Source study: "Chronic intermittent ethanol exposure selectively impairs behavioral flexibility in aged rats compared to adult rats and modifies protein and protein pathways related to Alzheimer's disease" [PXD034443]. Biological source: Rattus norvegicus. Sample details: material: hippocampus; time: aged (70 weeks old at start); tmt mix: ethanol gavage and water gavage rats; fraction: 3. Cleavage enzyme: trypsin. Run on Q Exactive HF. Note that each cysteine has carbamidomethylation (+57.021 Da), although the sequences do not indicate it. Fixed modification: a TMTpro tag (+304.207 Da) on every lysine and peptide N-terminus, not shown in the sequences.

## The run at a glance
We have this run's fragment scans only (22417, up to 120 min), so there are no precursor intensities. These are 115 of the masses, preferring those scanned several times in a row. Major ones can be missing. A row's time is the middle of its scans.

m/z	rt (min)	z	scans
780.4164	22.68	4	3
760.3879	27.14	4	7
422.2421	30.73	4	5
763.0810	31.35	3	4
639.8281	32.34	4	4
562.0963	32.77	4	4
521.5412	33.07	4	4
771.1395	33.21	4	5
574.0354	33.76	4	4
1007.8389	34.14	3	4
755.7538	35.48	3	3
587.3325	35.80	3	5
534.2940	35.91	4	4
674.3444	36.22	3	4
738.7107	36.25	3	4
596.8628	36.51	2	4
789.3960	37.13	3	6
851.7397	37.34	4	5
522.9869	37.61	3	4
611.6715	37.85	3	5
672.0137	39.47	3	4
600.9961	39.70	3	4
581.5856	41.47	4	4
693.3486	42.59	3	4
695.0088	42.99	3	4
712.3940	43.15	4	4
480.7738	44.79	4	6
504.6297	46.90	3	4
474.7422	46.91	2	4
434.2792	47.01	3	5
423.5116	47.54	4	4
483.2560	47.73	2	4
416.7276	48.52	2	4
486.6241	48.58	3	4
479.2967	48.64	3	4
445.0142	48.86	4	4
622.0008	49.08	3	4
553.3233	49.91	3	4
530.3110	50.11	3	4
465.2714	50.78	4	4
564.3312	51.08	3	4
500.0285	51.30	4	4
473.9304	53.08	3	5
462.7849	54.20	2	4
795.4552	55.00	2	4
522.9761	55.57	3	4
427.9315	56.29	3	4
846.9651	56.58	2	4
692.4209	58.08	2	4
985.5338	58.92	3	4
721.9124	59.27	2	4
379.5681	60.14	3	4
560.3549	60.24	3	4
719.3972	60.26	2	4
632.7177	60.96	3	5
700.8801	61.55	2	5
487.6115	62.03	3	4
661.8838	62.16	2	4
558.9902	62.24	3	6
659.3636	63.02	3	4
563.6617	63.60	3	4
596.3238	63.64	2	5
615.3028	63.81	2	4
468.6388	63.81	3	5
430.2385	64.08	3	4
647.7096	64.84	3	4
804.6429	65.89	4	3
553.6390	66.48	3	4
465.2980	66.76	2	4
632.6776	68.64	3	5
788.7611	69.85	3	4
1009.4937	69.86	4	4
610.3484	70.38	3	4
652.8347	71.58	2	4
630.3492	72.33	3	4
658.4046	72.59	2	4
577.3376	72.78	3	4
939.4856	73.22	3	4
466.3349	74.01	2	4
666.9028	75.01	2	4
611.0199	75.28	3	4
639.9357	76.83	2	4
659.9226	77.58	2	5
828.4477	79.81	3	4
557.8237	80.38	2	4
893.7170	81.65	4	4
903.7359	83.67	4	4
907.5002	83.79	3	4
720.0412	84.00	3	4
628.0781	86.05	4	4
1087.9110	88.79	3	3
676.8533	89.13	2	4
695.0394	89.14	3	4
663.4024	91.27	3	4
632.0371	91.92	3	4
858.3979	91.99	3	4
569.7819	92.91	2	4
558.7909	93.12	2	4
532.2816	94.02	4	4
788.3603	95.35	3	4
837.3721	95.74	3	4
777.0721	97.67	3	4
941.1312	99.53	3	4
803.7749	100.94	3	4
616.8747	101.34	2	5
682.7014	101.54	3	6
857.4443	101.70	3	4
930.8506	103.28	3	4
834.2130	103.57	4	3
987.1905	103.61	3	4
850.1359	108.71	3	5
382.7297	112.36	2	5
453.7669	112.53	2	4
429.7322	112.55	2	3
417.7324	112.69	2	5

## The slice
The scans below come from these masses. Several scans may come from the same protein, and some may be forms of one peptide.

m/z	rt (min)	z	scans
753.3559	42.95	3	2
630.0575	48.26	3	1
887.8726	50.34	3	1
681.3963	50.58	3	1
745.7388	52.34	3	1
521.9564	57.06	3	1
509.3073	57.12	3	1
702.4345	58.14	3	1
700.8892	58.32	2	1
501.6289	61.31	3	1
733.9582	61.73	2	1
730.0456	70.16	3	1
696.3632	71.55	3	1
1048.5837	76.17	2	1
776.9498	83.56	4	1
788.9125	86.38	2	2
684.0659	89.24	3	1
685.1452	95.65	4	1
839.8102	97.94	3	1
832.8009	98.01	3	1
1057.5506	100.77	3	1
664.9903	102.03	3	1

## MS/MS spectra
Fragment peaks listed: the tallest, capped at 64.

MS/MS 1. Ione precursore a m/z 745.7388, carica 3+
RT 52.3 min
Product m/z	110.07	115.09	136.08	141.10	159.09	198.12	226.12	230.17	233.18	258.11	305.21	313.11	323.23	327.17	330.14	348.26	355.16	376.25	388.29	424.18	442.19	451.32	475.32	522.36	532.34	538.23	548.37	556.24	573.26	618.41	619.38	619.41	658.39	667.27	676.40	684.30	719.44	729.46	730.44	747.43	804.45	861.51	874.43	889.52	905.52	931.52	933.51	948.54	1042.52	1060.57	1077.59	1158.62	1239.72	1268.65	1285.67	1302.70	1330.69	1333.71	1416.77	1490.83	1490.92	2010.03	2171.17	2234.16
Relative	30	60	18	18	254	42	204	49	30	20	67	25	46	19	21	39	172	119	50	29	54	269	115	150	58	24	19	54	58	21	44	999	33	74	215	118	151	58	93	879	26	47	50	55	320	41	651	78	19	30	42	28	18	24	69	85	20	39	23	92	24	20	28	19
Peptide candidates:
  AVGSGAWPQESNQPAK (99%)
Fragment matches: 159.09 (imm. W), 198.12 (int PQ-28), 226.12 (int PQ), 258.11 (int QE), 305.21 (whole tag), 330.14 (int SNQ), 348.26 (a(1)), 355.16 (int PQE), 376.25 (b(1)), 442.19 (int PQES), 451.32 (y(1)), 475.32 (b(2)), 522.36 (y(2)), 532.34 (b(3)), 556.24 (int PQESN), 619.38 (b(4)), 619.41 (y(3)), 658.39 (b(5)-18), 676.40 (b(5)), 684.30 (int PQESNQ), 719.44 (a(6)), 729.46 (y(4)-18), 730.44 (y(4)-17), 747.43 (b(6)), 861.51 (y(5)), 905.52 (a(7)), 931.52 (y(6)-17), 933.51 (b(7)), 948.54 (y(6)), 1060.57 (y(7)-17), 1077.59 (y(7)), 1158.62 (b(9)), 1285.67 (y(9)-17), 1302.70 (y(9))

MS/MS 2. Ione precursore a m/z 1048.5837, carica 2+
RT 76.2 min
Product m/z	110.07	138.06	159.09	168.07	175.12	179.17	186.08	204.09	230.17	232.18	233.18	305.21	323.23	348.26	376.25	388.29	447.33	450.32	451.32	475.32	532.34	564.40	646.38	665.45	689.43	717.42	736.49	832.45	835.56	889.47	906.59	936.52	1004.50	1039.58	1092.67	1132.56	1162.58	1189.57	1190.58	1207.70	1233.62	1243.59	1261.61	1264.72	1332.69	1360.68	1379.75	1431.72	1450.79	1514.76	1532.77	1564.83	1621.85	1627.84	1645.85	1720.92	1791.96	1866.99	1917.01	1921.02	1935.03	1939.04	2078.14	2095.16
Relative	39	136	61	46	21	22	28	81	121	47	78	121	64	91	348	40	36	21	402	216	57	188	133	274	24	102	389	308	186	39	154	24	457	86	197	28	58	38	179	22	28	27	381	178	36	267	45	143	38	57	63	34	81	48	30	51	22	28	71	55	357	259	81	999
Peptide candidates:
  AVGNADGDWAVATLK (99%)
Fragment matches: 159.09 (imm. W), 305.21 (whole tag), 348.26 (a(1)), 376.25 (b(1)), 447.33 (a(2)), 451.32 (y(1)), 475.32 (b(2)), 532.34 (b(3)), 564.40 (y(2)), 646.38 (b(4)), 665.45 (y(3)), 689.43 (a(5)), 717.42 (b(5)), 736.49 (y(4)), 832.45 (b(6)), 835.56 (y(5)), 889.47 (b(7)), 906.59 (y(6)), 1004.50 (b(8)), 1039.58 (p-18^2), 1092.67 (y(7)), 1162.58 (a(9)), 1190.58 (b(9)), 1207.70 (y(8)), 1233.62 (a(10)), 1243.59 (b(10)-18), 1261.61 (b(10)), 1264.72 (y(9)), 1332.69 (a(11)), 1360.68 (b(11)), 1379.75 (y(10)), 1431.72 (b(12)), 1450.79 (y(11)), 1514.76 (b(13)-18), 1532.77 (b(13)), 1564.83 (y(12)), 1621.85 (y(13)), 1627.84 (b(14)-18), 1645.85 (b(14)), 1720.92 (y(14))

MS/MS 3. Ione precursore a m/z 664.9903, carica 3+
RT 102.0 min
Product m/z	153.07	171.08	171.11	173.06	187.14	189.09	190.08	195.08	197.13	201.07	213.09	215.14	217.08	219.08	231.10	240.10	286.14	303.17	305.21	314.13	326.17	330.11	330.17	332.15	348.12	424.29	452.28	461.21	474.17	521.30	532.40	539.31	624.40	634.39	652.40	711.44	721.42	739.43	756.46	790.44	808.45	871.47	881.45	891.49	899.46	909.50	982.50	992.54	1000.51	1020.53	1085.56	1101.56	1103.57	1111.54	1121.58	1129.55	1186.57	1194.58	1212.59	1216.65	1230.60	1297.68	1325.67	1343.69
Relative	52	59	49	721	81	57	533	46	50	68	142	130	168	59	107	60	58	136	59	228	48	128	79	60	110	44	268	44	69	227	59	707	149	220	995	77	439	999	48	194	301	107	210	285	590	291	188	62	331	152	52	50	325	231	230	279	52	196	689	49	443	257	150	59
Peptide candidates:
  FSLSCTETLMSELGN (99%)
Fragment matches: 171.11 (int LG), 173.06 (y(2)-17), 187.14 (int TL-28), 189.09 (int SE-28), 190.08 (y(2)), 197.13 (int TL-18), 201.07 (int MS-18), 213.09 (int TE-18), 215.14 (int TL), 217.08 (int SE), 219.08 (int MS), 231.10 (int TE), 286.14 (y(3)-17), 303.17 (y(3)), 305.21 (whole tag), 314.13 (int TET-18), 330.11 (int MSE-18), 330.17 (int SEL), 332.15 (int TET), 348.12 (int MSE), 424.29 (a(1)), 452.28 (b(1)), 461.21 (int LMSE), 521.30 (b(2)-18), 539.31 (b(2)), 624.40 (a(3)), 634.39 (b(3)-18), 652.40 (b(3)), 711.44 (a(4)), 721.42 (b(4)-18), 739.43 (b(4)), 871.47 (a(5)), 881.45 (b(5)-18), 899.46 (b(5)), 982.50 (b(6)-18), 1000.51 (b(6)), 1101.56 (a(7)), 1111.54 (b(7)-18), 1129.55 (b(7)), 1212.59 (b(8)-18), 1230.60 (b(8)), 1325.67 (b(9)-18), 1343.69 (b(9))

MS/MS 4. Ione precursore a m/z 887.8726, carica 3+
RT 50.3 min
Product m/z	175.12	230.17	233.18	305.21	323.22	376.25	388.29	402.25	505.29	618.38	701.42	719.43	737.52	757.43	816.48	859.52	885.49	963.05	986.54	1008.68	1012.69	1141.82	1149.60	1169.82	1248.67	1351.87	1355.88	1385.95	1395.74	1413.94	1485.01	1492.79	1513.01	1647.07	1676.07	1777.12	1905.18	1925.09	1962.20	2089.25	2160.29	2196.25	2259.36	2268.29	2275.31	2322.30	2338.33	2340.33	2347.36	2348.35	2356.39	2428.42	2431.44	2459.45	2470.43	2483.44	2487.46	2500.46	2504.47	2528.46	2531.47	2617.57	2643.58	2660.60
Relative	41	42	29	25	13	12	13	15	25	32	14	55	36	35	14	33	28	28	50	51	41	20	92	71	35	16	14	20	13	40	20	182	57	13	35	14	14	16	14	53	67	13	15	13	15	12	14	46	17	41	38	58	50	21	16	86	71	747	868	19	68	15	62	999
Peptide candidates:
  KKPFVYTQGQAVLNR (99%)
Fragment matches: 175.12 (y(1)), 305.21 (whole tag), 402.25 (y(3)), 737.52 (b(1)), 757.43 (y(7)), 885.49 (y(8)), 963.05 (y(14)^2), 986.54 (y(9)), 1141.82 (a(2)), 1149.60 (y(10)), 1169.82 (b(2)), 1248.67 (y(11)), 1385.95 (a(4)), 1395.74 (y(12)), 1413.94 (b(4)), 1485.01 (a(5)), 1492.79 (y(13)), 1513.01 (b(5)), 1676.07 (b(6)), 1777.12 (b(7)), 1905.18 (b(8)), 1925.09 (y(14)), 1962.20 (b(9))

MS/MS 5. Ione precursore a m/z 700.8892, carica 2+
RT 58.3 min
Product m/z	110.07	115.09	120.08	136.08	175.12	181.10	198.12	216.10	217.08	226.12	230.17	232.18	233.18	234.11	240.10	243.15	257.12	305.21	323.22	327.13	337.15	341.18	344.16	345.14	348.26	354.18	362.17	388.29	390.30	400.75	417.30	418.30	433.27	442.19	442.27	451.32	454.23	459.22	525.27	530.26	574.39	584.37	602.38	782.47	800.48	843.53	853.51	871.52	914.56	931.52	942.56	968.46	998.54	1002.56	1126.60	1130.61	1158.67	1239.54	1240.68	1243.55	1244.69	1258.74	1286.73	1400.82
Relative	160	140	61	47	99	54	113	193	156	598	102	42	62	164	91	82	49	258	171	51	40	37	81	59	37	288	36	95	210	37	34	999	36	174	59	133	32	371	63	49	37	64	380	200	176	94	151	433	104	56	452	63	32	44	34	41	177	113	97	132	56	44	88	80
Peptide candidates:
  LPSPTAAPQQS (99%)
Fragment matches: 198.12 (int PQ-28), 216.10 (y(2)-18), 217.08 (y(2)-17), 226.12 (int PQ), 234.11 (y(2)), 257.12 (int QQ), 305.21 (whole tag), 341.18 (int PTAA), 344.16 (y(3)-18), 345.14 (y(3)-17), 354.18 (int PQQ), 362.17 (y(3)), 390.30 (a(1)), 418.30 (b(1)), 442.19 (y(4)-17), 454.23 (int PSPTA), 459.22 (y(4)), 525.27 (int PSPTAA), 530.26 (y(5)), 574.39 (a(3)), 584.37 (b(3)-18), 602.38 (b(3)), 782.47 (b(5)-18), 800.48 (b(5)), 843.53 (a(6)), 853.51 (b(6)-18), 871.52 (b(6)), 914.56 (a(7)), 942.56 (b(7))

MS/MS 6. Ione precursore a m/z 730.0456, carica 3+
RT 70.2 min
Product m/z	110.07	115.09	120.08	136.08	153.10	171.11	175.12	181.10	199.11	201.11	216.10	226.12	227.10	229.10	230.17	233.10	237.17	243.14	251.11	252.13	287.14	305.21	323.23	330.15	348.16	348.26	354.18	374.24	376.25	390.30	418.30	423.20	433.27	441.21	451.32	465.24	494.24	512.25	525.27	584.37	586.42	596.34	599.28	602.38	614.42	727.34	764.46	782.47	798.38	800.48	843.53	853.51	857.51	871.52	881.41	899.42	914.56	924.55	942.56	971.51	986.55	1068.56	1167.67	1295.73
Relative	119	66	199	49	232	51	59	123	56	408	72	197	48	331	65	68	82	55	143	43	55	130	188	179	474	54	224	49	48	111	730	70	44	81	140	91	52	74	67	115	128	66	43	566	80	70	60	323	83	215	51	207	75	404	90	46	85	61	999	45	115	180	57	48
Against scan 5, this peptide measures about 787.35 Da heavier. The peaks in common include scan 5's b(1), b(3), b(5), b(6) and b(7).
Peptide candidates:
  LPSPTAAPQQSASQATPMT (99%)
Fragment matches: 171.11 (int PT-28), 181.10 (int PT-18), 199.11 (int PT), 201.11 (int PM-28), 216.10 (int QS), 226.12 (int PQ), 229.10 (int PM), 233.10 (y(2)-18), 251.11 (y(2)), 287.14 (int QSA), 305.21 (whole tag), 330.15 (y(3)-18), 348.16 (y(3)), 354.18 (int PQQ), 390.30 (a(1)), 418.30 (b(1)), 441.21 (int PQQS), 512.25 (int PQQSA), 525.27 (int PSPTAA), 584.37 (b(3)-18), 599.28 (int PQQSAS), 602.38 (b(3)), 782.47 (b(5)-18), 800.48 (b(5)), 843.53 (a(6)), 853.51 (b(6)-18), 871.52 (b(6)), 914.56 (a(7)), 924.55 (b(7)-18), 942.56 (b(7)), 1167.67 (b(9)), 1295.73 (b(10))

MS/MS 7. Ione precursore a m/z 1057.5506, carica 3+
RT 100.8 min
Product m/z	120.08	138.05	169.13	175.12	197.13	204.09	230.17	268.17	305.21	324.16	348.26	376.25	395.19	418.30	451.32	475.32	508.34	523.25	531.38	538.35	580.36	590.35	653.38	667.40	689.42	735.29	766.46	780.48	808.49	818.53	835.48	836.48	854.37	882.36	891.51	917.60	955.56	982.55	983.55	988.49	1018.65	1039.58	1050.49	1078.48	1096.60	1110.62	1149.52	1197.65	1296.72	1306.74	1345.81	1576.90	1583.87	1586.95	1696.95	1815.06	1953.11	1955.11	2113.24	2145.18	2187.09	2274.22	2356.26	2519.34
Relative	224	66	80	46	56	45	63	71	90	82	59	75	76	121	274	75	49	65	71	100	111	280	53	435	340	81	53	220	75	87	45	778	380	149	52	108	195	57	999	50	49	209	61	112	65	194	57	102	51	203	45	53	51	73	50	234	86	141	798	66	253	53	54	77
Peptide candidates: no reliable match

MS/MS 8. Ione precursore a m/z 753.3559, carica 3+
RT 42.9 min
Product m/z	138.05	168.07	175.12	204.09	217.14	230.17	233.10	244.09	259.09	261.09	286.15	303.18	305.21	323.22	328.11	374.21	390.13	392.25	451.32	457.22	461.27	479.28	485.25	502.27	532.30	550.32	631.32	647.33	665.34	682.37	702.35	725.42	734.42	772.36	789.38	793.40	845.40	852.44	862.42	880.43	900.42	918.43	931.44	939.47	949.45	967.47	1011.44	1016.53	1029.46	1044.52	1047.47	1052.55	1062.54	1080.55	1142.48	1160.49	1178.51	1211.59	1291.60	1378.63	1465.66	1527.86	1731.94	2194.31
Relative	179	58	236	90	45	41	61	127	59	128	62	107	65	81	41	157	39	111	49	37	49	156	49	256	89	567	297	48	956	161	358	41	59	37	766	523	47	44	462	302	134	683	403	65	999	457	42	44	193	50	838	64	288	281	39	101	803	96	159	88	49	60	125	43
Peptide candidates:
  SSADQSSLMEESAEQAQR (99%)
Fragment matches: 175.12 (y(1)), 233.10 (int ME-28), 244.09 (int DQ), 259.09 (int EE), 261.09 (int ME), 286.15 (y(2)-17), 303.18 (y(2)), 305.21 (whole tag), 374.21 (y(3)), 390.13 (int MEE), 392.25 (b(1)), 461.27 (b(2)-18), 479.28 (b(2)), 485.25 (y(4)-17), 502.27 (y(4)), 532.30 (b(3)-18), 550.32 (b(3)), 631.32 (y(5)), 647.33 (b(4)-18), 665.34 (b(4)), 702.35 (y(6)), 772.36 (y(7)-17), 789.38 (y(7)), 793.40 (b(5)), 852.44 (a(6)), 862.42 (b(6)-18), 880.43 (b(6)), 900.42 (y(8)-18), 918.43 (y(8)), 939.47 (a(7)), 949.45 (b(7)-18), 967.47 (b(7)), 1029.46 (y(9)-18), 1047.47 (y(9)), 1052.55 (a(8)), 1062.54 (b(8)-18), 1080.55 (b(8)), 1160.49 (y(10)-18), 1178.51 (y(10)), 1211.59 (b(9)), 1291.60 (y(11)), 1378.63 (y(12)), 1465.66 (y(13))

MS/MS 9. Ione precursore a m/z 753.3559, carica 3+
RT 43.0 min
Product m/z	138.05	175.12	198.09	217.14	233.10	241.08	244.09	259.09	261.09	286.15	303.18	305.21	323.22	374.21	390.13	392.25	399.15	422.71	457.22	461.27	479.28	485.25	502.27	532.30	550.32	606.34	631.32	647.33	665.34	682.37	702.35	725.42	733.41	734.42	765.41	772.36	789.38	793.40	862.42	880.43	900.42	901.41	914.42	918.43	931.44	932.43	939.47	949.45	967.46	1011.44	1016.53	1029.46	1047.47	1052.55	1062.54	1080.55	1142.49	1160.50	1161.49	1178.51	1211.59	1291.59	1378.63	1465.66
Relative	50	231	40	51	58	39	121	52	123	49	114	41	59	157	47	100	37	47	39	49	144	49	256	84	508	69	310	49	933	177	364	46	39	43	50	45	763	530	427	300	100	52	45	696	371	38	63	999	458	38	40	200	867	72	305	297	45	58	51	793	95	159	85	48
Same precursor as scan 8 and at about the same time. The peaks in common include that scan's y(6), y(7), y(8), y(9), y(10), y(11), y(12) and y(13).
Peptide candidates:
  SSADQSSLMEESAEQAQR (99%)
Fragment matches: 175.12 (y(1)), 233.10 (int ME-28), 241.08 (int EE-18), 244.09 (int DQ), 259.09 (int EE), 261.09 (int ME), 286.15 (y(2)-17), 303.18 (y(2)), 305.21 (whole tag), 374.21 (y(3)), 390.13 (int MEE), 392.25 (b(1)), 461.27 (b(2)-18), 479.28 (b(2)), 485.25 (y(4)-17), 502.27 (y(4)), 532.30 (b(3)-18), 550.32 (b(3)), 631.32 (y(5)), 647.33 (b(4)-18), 665.34 (b(4)), 702.35 (y(6)), 765.41 (a(5)), 772.36 (y(7)-17), 789.38 (y(7)), 793.40 (b(5)), 862.42 (b(6)-18), 880.43 (b(6)), 900.42 (y(8)-18), 901.41 (y(8)-17), 918.43 (y(8)), 939.47 (a(7)), 949.45 (b(7)-18), 967.46 (b(7)), 1029.46 (y(9)-18), 1047.47 (y(9)), 1052.55 (a(8)), 1062.54 (b(8)-18), 1080.55 (b(8)), 1160.50 (y(10)-18), 1161.49 (y(10)-17), 1178.51 (y(10)), 1211.59 (b(9)), 1291.59 (y(11)), 1378.63 (y(12)), 1465.66 (y(13))

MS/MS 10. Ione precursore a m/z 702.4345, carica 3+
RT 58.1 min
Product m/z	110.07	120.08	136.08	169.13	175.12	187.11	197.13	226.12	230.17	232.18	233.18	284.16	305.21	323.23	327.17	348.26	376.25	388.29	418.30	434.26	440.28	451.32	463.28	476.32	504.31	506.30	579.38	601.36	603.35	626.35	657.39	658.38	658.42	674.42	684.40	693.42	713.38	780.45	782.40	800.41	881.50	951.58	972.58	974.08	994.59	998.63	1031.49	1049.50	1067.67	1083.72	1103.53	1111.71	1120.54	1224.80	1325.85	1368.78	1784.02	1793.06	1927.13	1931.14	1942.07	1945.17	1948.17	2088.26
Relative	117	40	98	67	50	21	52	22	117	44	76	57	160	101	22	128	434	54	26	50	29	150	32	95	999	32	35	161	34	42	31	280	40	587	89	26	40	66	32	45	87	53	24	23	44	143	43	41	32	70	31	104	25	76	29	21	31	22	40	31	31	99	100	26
Peptide candidates:
  KFNILTSNQK (90%)
Fragment matches: 120.08 (imm. F), 305.21 (whole tag), 451.32 (y(1)), 579.38 (y(2)), 693.42 (y(3)), 780.45 (y(4)), 881.50 (y(5)), 994.59 (y(6)), 998.63 (b(3)), 1083.72 (a(4)), 1111.71 (b(4)), 1224.80 (b(5)), 1325.85 (b(6)), 1368.78 (y(9))

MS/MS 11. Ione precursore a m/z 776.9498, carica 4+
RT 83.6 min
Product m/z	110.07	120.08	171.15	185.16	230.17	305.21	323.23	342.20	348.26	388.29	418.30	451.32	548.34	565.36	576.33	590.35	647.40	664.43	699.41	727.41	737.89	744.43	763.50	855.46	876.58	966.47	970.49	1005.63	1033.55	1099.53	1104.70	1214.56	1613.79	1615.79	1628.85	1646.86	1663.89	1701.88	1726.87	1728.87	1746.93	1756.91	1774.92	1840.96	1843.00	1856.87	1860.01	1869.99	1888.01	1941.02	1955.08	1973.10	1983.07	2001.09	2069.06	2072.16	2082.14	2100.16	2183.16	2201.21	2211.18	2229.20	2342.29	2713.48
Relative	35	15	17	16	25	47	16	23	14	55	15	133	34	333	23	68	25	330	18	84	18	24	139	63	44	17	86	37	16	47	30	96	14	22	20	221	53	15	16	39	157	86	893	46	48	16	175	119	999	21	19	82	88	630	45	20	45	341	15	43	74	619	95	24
Peptide candidates:
  IGDHQDEDKQLIVELVVNK (99%)
Fragment matches: 110.07 (imm. H), 305.21 (whole tag), 342.20 (int IVE), 418.30 (b(1)), 451.32 (y(1)), 548.34 (y(2)-17), 565.36 (y(2)), 590.35 (b(3)), 647.40 (y(3)-17), 664.43 (y(3)), 699.41 (a(4)), 727.41 (b(4)), 763.50 (y(4)), 855.46 (b(5)), 876.58 (y(5)), 970.49 (b(6)), 1005.63 (y(6)), 1099.53 (b(7)), 1104.70 (y(7)), 1214.56 (b(8)), 1628.85 (b(9)-18), 1646.86 (b(9)), 1746.93 (a(10)), 1756.91 (b(10)-18), 1774.92 (b(10)), 1860.01 (a(11)), 1869.99 (b(11)-18), 1888.01 (b(11)), 1973.10 (a(12)), 1983.07 (b(12)-18), 2001.09 (b(12)), 2072.16 (a(13)), 2082.14 (b(13)-18), 2100.16 (b(13)), 2201.21 (a(14)), 2211.18 (b(14)-18), 2229.20 (b(14)), 2342.29 (b(15))

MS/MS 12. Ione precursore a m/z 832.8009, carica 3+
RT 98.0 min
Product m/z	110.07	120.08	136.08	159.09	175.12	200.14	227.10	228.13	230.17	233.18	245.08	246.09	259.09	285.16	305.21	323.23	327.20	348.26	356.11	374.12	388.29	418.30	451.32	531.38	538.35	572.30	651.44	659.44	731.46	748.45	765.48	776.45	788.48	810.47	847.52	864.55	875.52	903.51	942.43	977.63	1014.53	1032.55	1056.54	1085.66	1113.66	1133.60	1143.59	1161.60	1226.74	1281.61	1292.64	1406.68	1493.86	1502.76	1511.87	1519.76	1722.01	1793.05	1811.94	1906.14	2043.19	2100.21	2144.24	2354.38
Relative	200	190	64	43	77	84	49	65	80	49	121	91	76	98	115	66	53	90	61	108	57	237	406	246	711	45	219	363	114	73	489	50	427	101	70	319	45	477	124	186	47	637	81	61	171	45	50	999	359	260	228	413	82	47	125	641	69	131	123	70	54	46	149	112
Peptide candidates:
  LLQEDEEMNILVNLSK (99%)
Fragment matches: 200.14 (int NI-28), 228.13 (int NI), 245.08 (int ED), 246.09 (int MN), 259.09 (int EE), 305.21 (whole tag), 327.20 (int LVN), 356.11 (int EDE-18), 374.12 (int EDE), 418.30 (b(1)), 451.32 (y(1)), 531.38 (b(2)), 538.35 (y(2)), 651.44 (y(3)), 659.44 (b(3)), 748.45 (y(4)-17), 765.48 (y(4)), 788.48 (b(4)), 847.52 (y(5)-17), 864.55 (y(5)), 875.52 (a(5)), 903.51 (b(5)), 977.63 (y(6)), 1014.53 (b(6)-18), 1032.55 (b(6)), 1133.60 (a(7)), 1143.59 (b(7)-18), 1161.60 (b(7)), 1292.64 (b(8)), 1406.68 (b(9)), 1519.76 (b(10))

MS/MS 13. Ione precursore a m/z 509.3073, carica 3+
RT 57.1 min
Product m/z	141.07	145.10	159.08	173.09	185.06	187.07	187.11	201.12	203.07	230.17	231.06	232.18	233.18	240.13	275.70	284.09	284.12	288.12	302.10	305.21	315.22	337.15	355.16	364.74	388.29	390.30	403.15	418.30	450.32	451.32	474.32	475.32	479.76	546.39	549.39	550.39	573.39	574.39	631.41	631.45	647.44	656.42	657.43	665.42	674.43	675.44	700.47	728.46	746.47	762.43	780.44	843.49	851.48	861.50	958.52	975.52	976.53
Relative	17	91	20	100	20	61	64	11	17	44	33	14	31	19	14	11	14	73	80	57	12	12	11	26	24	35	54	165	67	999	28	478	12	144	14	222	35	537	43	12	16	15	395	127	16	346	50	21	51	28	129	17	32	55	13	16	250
Peptide candidates:
  LGVTADDVK (99%)
Fragment matches: 145.10 (int TA-28), 159.08 (int AD-28), 173.09 (int TA), 187.07 (int AD), 201.12 (int VT), 203.07 (int DD-28), 231.06 (int DD), 275.70 (y(2)^2), 288.12 (int TAD), 302.10 (int ADD), 305.21 (whole tag), 390.30 (a(1)), 403.15 (int TADD), 418.30 (b(1)), 451.32 (y(1)), 475.32 (b(2)), 546.39 (a(3)), 550.39 (y(2)), 574.39 (b(3)), 647.44 (a(4)), 657.43 (b(4)-18), 665.42 (y(3)), 675.44 (b(4)), 728.46 (b(5)-18), 746.47 (b(5)), 762.43 (y(4)-18), 780.44 (y(4)), 843.49 (b(6)-18), 851.48 (y(5)), 861.50 (b(6)), 958.52 (b(7)-18), 976.53 (b(7))

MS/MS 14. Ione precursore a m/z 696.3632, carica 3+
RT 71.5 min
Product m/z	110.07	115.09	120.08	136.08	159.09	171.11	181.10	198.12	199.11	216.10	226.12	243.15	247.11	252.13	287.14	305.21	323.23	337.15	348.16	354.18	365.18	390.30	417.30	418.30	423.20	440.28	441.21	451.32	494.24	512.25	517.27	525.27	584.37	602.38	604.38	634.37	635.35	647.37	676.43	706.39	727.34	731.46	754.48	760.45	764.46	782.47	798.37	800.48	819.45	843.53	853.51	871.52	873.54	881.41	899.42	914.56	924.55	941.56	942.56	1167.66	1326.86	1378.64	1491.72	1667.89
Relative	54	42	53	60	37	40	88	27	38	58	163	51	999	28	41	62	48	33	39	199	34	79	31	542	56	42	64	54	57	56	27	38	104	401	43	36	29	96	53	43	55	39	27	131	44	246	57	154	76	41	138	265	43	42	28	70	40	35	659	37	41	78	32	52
Relative to scan 6, this peptide measures about 101.05 Da lighter. Shared peaks include scan 6's b(1), b(3), b(5), b(6), b(7) and b(9). Moved by the same mass: that scan's y(3) to 247.11 (y(2) here).
Peptide candidates:
  LPSPTAAPQQSASQATPM (90%)
Fragment matches: 171.11 (int PT-28), 181.10 (int PT-18), 198.12 (int PQ-28), 199.11 (int PT), 216.10 (int QS), 226.12 (int PQ), 247.11 (y(2)), 287.14 (int QSA), 305.21 (whole tag), 348.16 (y(3)), 354.18 (int PQQ), 390.30 (a(1)), 418.30 (b(1)), 441.21 (int PQQS), 512.25 (int PQQSA), 525.27 (int PSPTAA), 584.37 (b(3)-18), 602.38 (b(3)), 782.47 (b(5)-18), 800.48 (b(5)), 843.53 (a(6)), 853.51 (b(6)-18), 871.52 (b(6)), 914.56 (a(7)), 924.55 (b(7)-18), 942.56 (b(7)), 1167.66 (b(9))

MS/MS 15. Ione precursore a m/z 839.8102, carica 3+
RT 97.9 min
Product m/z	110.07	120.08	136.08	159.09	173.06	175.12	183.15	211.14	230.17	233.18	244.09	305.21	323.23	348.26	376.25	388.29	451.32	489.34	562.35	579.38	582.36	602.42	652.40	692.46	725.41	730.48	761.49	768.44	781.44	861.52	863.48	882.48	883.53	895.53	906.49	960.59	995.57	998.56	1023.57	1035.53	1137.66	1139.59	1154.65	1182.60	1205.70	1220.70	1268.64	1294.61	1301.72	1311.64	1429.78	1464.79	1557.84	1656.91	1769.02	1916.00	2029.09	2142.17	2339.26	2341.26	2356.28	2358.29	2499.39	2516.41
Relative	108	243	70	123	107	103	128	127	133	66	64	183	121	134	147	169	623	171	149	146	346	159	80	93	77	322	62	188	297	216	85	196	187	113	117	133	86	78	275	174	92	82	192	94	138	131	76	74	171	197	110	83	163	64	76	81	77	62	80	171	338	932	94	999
Peptide candidates:
  ALLQMVQQFGVDFEKR (99%)
Fragment matches: 120.08 (imm. F), 175.12 (y(1)), 305.21 (whole tag), 348.26 (a(1)), 376.25 (b(1)), 489.34 (b(2)), 602.42 (b(3)), 730.48 (b(4)), 861.52 (b(5)), 883.53 (y(4)), 960.59 (b(6)), 998.56 (y(5)), 1154.65 (y(7)), 1301.72 (y(8)), 1429.78 (y(9)), 1557.84 (y(10)), 1656.91 (y(11)), 1916.00 (y(13)), 2029.09 (y(14)), 2142.17 (y(15))

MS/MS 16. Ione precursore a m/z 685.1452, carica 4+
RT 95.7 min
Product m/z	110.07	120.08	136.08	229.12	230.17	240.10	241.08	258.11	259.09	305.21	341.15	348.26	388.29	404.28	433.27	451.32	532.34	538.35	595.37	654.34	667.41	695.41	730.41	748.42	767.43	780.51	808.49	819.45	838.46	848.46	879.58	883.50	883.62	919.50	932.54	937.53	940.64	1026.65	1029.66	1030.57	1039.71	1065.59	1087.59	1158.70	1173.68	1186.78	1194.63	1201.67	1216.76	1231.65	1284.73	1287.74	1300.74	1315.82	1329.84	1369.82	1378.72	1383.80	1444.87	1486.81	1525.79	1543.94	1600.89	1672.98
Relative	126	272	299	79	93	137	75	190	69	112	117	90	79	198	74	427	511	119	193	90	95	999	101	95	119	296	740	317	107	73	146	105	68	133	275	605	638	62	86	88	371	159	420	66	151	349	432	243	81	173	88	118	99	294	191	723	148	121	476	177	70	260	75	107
Peptide candidates:
  VQYLEQEVEEFVGKK (99%)
Fragment matches: 120.08 (imm. F), 136.08 (imm. Y), 229.12 (int EV), 240.10 (int EQ-18), 241.08 (int EE-18), 258.11 (int EQ), 259.09 (int EE), 305.21 (whole tag), 404.28 (b(1)), 451.32 (y(1)), 532.34 (b(2)), 667.41 (a(3)), 695.41 (b(3)), 808.49 (b(4)), 883.62 (y(2)), 937.53 (b(5)), 940.64 (y(3)), 1039.71 (y(4)), 1065.59 (b(6)), 1186.78 (y(5)), 1194.63 (b(7)), 1315.82 (y(6)), 1444.87 (y(7)), 1543.94 (y(8)), 1672.98 (y(9))

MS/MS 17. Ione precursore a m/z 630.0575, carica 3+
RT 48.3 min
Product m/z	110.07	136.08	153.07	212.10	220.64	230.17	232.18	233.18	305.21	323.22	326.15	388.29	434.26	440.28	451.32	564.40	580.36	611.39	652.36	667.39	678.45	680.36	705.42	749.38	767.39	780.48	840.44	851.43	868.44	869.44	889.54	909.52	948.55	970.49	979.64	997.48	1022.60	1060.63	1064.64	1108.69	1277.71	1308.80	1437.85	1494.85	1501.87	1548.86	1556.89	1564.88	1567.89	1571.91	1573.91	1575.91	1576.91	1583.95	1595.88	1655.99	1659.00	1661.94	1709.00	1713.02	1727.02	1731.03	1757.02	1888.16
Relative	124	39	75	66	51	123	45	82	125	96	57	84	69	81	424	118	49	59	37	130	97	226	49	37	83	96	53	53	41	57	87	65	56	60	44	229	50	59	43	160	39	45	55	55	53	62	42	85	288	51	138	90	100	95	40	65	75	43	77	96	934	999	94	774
Peptide candidates:
  EKLELSEK (99%)
Fragment matches: 305.21 (whole tag), 434.26 (b(1)), 451.32 (y(1)), 580.36 (y(2)), 611.39 (b(5)^2), 667.39 (y(3)), 780.48 (y(4)), 909.52 (y(5)), 979.64 (b(3)), 1022.60 (y(6)), 1108.69 (b(4)), 1308.80 (b(6)), 1437.85 (b(7)), 1888.16 (p)

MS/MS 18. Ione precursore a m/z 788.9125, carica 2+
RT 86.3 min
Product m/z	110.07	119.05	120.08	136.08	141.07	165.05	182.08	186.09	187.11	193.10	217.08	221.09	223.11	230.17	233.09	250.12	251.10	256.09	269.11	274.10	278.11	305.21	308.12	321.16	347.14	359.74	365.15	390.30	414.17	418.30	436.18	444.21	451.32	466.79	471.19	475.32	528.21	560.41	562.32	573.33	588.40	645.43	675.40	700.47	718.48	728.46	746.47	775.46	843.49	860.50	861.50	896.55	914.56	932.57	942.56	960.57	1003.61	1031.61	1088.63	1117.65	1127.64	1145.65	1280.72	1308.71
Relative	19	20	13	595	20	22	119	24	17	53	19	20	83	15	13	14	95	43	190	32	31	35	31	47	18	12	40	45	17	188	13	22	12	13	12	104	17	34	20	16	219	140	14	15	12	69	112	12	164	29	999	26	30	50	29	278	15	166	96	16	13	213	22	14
Peptide candidates:
  IGLGTDVAGGYSY (99%)
Fragment matches: 136.08 (imm. Y), 182.08 (y(1)), 186.09 (int AGG), 193.10 (int GY-28), 217.08 (int TD), 221.09 (int GY), 251.10 (y(2)-18), 256.09 (int GTD-18), 269.11 (y(2)), 274.10 (int GTD), 278.11 (int GGY), 305.21 (whole tag), 308.12 (int GYS), 365.15 (int GGYS), 390.30 (a(1)), 414.17 (y(3)-18), 418.30 (b(1)), 471.19 (y(4)-18), 475.32 (b(2)), 528.21 (y(5)-18), 560.41 (a(3)), 588.40 (b(3)), 645.43 (b(4)), 718.48 (a(5)), 728.46 (b(5)-18), 746.47 (b(5)), 843.49 (b(6)-18), 861.50 (b(6)), 932.57 (a(7)), 942.56 (b(7)-18), 960.57 (b(7)), 1003.61 (a(8)), 1031.61 (b(8)), 1088.63 (b(9)), 1117.65 (a(10)), 1127.64 (b(10)-18), 1145.65 (b(10)), 1280.72 (a(11)), 1308.71 (b(11))

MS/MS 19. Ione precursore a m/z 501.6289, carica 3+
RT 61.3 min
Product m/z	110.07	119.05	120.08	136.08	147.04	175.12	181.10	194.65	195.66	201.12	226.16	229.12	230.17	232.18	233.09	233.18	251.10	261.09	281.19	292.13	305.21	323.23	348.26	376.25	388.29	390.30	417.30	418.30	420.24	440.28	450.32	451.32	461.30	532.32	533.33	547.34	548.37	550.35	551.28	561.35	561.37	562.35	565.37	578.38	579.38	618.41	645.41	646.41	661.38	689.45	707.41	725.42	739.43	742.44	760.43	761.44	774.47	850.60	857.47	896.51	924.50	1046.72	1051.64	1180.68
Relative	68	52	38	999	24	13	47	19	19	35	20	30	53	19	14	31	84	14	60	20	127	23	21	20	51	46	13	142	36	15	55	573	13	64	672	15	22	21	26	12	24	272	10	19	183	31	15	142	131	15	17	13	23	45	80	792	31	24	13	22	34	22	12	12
Peptide candidates:
  IDIDYQK (99%)
Fragment matches: 136.08 (imm. Y), 201.12 (int DI-28), 226.16 (y(1)^2), 229.12 (int DI), 292.13 (int YQ), 305.21 (whole tag), 390.30 (a(1)), 418.30 (b(1)), 451.32 (y(1)), 533.33 (b(2)), 561.37 (y(2)-18), 562.35 (y(2)-17), 579.38 (y(2)), 618.41 (a(3)), 646.41 (b(3)), 725.42 (y(3)-17), 742.44 (y(3)), 761.44 (b(4)), 857.47 (y(4)), 896.51 (a(5)), 924.50 (b(5))

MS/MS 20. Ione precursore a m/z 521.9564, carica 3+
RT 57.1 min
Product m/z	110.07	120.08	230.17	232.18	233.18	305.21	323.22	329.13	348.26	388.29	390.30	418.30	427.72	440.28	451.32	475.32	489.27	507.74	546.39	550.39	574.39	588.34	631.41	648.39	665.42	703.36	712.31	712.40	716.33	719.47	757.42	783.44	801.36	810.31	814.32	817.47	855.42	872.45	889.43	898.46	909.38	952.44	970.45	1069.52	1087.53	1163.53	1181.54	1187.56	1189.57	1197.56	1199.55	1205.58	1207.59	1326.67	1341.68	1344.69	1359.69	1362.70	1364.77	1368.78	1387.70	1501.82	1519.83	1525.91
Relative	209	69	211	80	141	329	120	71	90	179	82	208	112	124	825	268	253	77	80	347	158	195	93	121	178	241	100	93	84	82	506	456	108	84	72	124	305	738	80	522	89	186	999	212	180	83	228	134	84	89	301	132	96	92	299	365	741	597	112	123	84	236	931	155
Compared with scan 13, the neutral mass is about 37.95 Da heavier. Recurring here: scan 13's b(1), b(2), b(3), y(1) and y(2). Shifted by that mass: scan 13's y(3) to 703.36, y(5) to 889.43.
Peptide candidates:
  LGVTADDVK with a calcium ion in place of two protons (+37.947 Da) (unlocalised) (90%)
Fragment matches: 305.21 (whole tag), 390.30 (a(1)), 418.30 (b(1)), 451.32 (y(1)), 475.32 (b(2)), 546.39 (a(3)), 550.39 (y(2)), 574.39 (b(3)), 703.36 (y(3)), 801.36 (y(4)-17), 889.43 (y(5))

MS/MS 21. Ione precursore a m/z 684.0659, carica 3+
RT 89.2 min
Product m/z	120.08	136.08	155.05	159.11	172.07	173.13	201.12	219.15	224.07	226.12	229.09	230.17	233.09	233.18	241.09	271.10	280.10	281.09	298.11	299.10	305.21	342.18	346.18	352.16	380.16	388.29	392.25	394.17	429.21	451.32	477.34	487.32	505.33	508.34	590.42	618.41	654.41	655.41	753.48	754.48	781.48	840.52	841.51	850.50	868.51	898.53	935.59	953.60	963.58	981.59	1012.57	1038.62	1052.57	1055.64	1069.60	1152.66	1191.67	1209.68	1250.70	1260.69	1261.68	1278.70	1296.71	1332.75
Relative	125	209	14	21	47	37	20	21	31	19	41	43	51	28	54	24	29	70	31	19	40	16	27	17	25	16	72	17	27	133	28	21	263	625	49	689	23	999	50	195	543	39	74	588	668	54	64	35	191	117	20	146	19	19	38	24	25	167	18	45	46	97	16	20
Peptide candidates:
  SLLYSIGNGSVFGK (99%)
Fragment matches: 120.08 (imm. F), 136.08 (imm. Y), 172.07 (int GN), 173.13 (int SI-28), 201.12 (int SI), 229.09 (int GNG), 305.21 (whole tag), 342.18 (int IGNG), 392.25 (b(1)), 451.32 (y(1)), 477.34 (a(2)), 487.32 (b(2)-18), 505.33 (b(2)), 508.34 (y(2)), 590.42 (a(3)), 618.41 (b(3)), 655.41 (y(3)), 753.48 (a(4)), 754.48 (y(4)), 781.48 (b(4)), 840.52 (a(5)), 841.51 (y(5)), 850.50 (b(5)-18), 868.51 (b(5)), 898.53 (y(6)), 953.60 (a(6)), 963.58 (b(6)-18), 981.59 (b(6)), 1012.57 (y(7)), 1038.62 (b(7)), 1052.57 (y(8)-17), 1069.60 (y(8)), 1152.66 (b(8)), 1191.67 (b(9)-18), 1209.68 (b(9)), 1278.70 (b(10)-18), 1296.71 (b(10))

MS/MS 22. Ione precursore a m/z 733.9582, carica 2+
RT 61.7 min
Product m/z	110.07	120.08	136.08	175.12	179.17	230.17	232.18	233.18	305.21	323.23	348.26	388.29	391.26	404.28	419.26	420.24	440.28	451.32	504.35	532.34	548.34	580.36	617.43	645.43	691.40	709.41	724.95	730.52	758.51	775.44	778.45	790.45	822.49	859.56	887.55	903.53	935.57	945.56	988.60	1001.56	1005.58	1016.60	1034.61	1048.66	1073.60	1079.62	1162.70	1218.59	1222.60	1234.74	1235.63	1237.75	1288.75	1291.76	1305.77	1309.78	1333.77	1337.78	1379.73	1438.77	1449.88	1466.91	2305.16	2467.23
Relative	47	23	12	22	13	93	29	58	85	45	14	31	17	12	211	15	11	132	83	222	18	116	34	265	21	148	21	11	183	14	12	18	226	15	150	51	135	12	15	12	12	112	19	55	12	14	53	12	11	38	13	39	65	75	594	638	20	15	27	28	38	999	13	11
Peptide candidates:
  NLLLEEK (60%)
  NILLEEK (10%)
  NLILEEK (10%)
  NIILEEK (10%)
Leucine and isoleucine cannot be told apart here.
Fragment matches under the best match: 305.21 (whole tag), 391.26 (a(1)), 419.26 (b(1)), 451.32 (y(1)), 504.35 (a(2)), 532.34 (b(2)), 580.36 (y(2)), 617.43 (a(3)), 645.43 (b(3)), 691.40 (y(3)-18), 709.41 (y(3)), 724.95 (p-18^2), 730.52 (a(4)), 758.51 (b(4)), 822.49 (y(4)), 859.56 (a(5)), 887.55 (b(5)), 935.57 (y(5)), 988.60 (a(6)), 1016.60 (b(6)), 1048.66 (y(6)), 1466.91 (p)

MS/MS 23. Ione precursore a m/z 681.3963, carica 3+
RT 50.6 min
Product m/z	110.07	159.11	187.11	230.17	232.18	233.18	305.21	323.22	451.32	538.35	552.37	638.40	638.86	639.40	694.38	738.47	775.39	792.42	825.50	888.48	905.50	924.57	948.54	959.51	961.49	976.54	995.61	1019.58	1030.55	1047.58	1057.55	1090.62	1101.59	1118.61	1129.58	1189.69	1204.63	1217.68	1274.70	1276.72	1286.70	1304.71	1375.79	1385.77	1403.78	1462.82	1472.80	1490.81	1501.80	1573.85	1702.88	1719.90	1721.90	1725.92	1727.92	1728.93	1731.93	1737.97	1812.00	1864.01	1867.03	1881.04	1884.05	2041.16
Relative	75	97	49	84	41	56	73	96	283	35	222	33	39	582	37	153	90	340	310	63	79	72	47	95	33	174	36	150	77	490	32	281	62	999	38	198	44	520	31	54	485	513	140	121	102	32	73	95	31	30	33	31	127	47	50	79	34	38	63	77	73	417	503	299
Peptide candidates:
  SREDLAAAVSVSTK (99%)
Fragment matches: 159.11 (int VS-28), 187.11 (int VS), 305.21 (whole tag), 451.32 (y(1)), 552.37 (y(2)), 639.40 (y(3)), 738.47 (y(4)), 775.39 (b(4)-17), 792.42 (b(4)), 825.50 (y(5)), 888.48 (b(5)-17), 905.50 (b(5)), 924.57 (y(6)), 948.54 (a(6)), 959.51 (b(6)-17), 976.54 (b(6)), 995.61 (y(7)), 1019.58 (a(7)), 1030.55 (b(7)-17), 1047.58 (b(7)), 1090.62 (a(8)), 1101.59 (b(8)-17), 1118.61 (b(8)), 1189.69 (a(9)), 1217.68 (b(9)), 1276.72 (a(10)), 1286.70 (b(10)-18), 1304.71 (b(10)), 1375.79 (a(11)), 1385.77 (b(11)-18), 1403.78 (b(11)), 1462.82 (a(12)), 1472.80 (b(12)-18), 1490.81 (b(12)), 1573.85 (b(13)-18)

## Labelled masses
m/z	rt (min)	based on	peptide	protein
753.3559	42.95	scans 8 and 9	SSADQSSLMEESAEQAQR	Dnm2
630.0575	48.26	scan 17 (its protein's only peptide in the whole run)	EKLELSEK	Akap9 (rests on one peptide)
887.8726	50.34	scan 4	KKPFVYTQGQAVLNR	Rnpep
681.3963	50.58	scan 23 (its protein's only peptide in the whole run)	SREDLAAAVSVSTK	Tjp2 (rests on one peptide)
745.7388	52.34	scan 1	AVGSGAWPQESNQPAK	Abca7
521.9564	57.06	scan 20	LGVTADDVK with a calcium ion in place of two protons (+37.947 Da) (unlocalised)	Mdh1
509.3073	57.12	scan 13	LGVTADDVK	Mdh1
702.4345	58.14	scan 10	KFNILTSNQK	Stat2
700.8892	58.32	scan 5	LPSPTAAPQQS	Syn1
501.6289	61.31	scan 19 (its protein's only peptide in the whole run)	IDIDYQK	Sf3b2 (rests on one peptide)
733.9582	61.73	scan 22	NLLLEEK (I or L uncertain)	Stat2
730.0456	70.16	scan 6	LPSPTAAPQQSASQATPMT	Syn1
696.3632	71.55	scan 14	LPSPTAAPQQSASQATPM	Syn1
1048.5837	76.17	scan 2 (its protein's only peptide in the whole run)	AVGNADGDWAVATLK	Shisa9 (rests on one peptide)
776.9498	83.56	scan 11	IGDHQDEDKQLIVELVVNK	Syn1
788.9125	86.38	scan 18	IGLGTDVAGGYSY	Gda
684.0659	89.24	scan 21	SLLYSIGNGSVFGK	Mdh1
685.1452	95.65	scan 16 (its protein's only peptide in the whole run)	VQYLEQEVEEFVGKK	Bag4 (rests on one peptide)
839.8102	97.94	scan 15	ALLQMVQQFGVDFEKR	Dnm2
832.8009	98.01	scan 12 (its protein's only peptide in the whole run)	LLQEDEEMNILVNLSK	Pde1c (rests on one peptide)
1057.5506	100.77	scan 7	unassigned	-
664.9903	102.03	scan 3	FSLSCTETLMSELGN	Gda

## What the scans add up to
- Scans 3 and 18: 2 peptides of Guanine deaminase (Gda, Q9WTT6). These scans cover residues 214-228 and 325-337 of its 454 residues.
- Scans 5, 6, 11 and 14: 4 peptides of Synapsin-1 (Syn1, P09951). These scans cover residues 395-413 and 506-524 of its 704 residues.
- Scans 8, 9 and 15: 2 peptides of Dynamin-2 (Dnm2, P39052). These scans cover residues 328-343 and 701-718 of its 870 residues.
- Scans 10 and 22: 2 peptides of Signal transducer and activator of transcription (Stat2, Q5XI26). These scans cover residues 109-115 and 375-384 of its 842 residues.
- Scans 13, 20 and 21: 2 peptides of Malate dehydrogenase, cytoplasmic (Mdh1, O88989). These scans cover residues 19-32 and 171-179 of its 334 residues.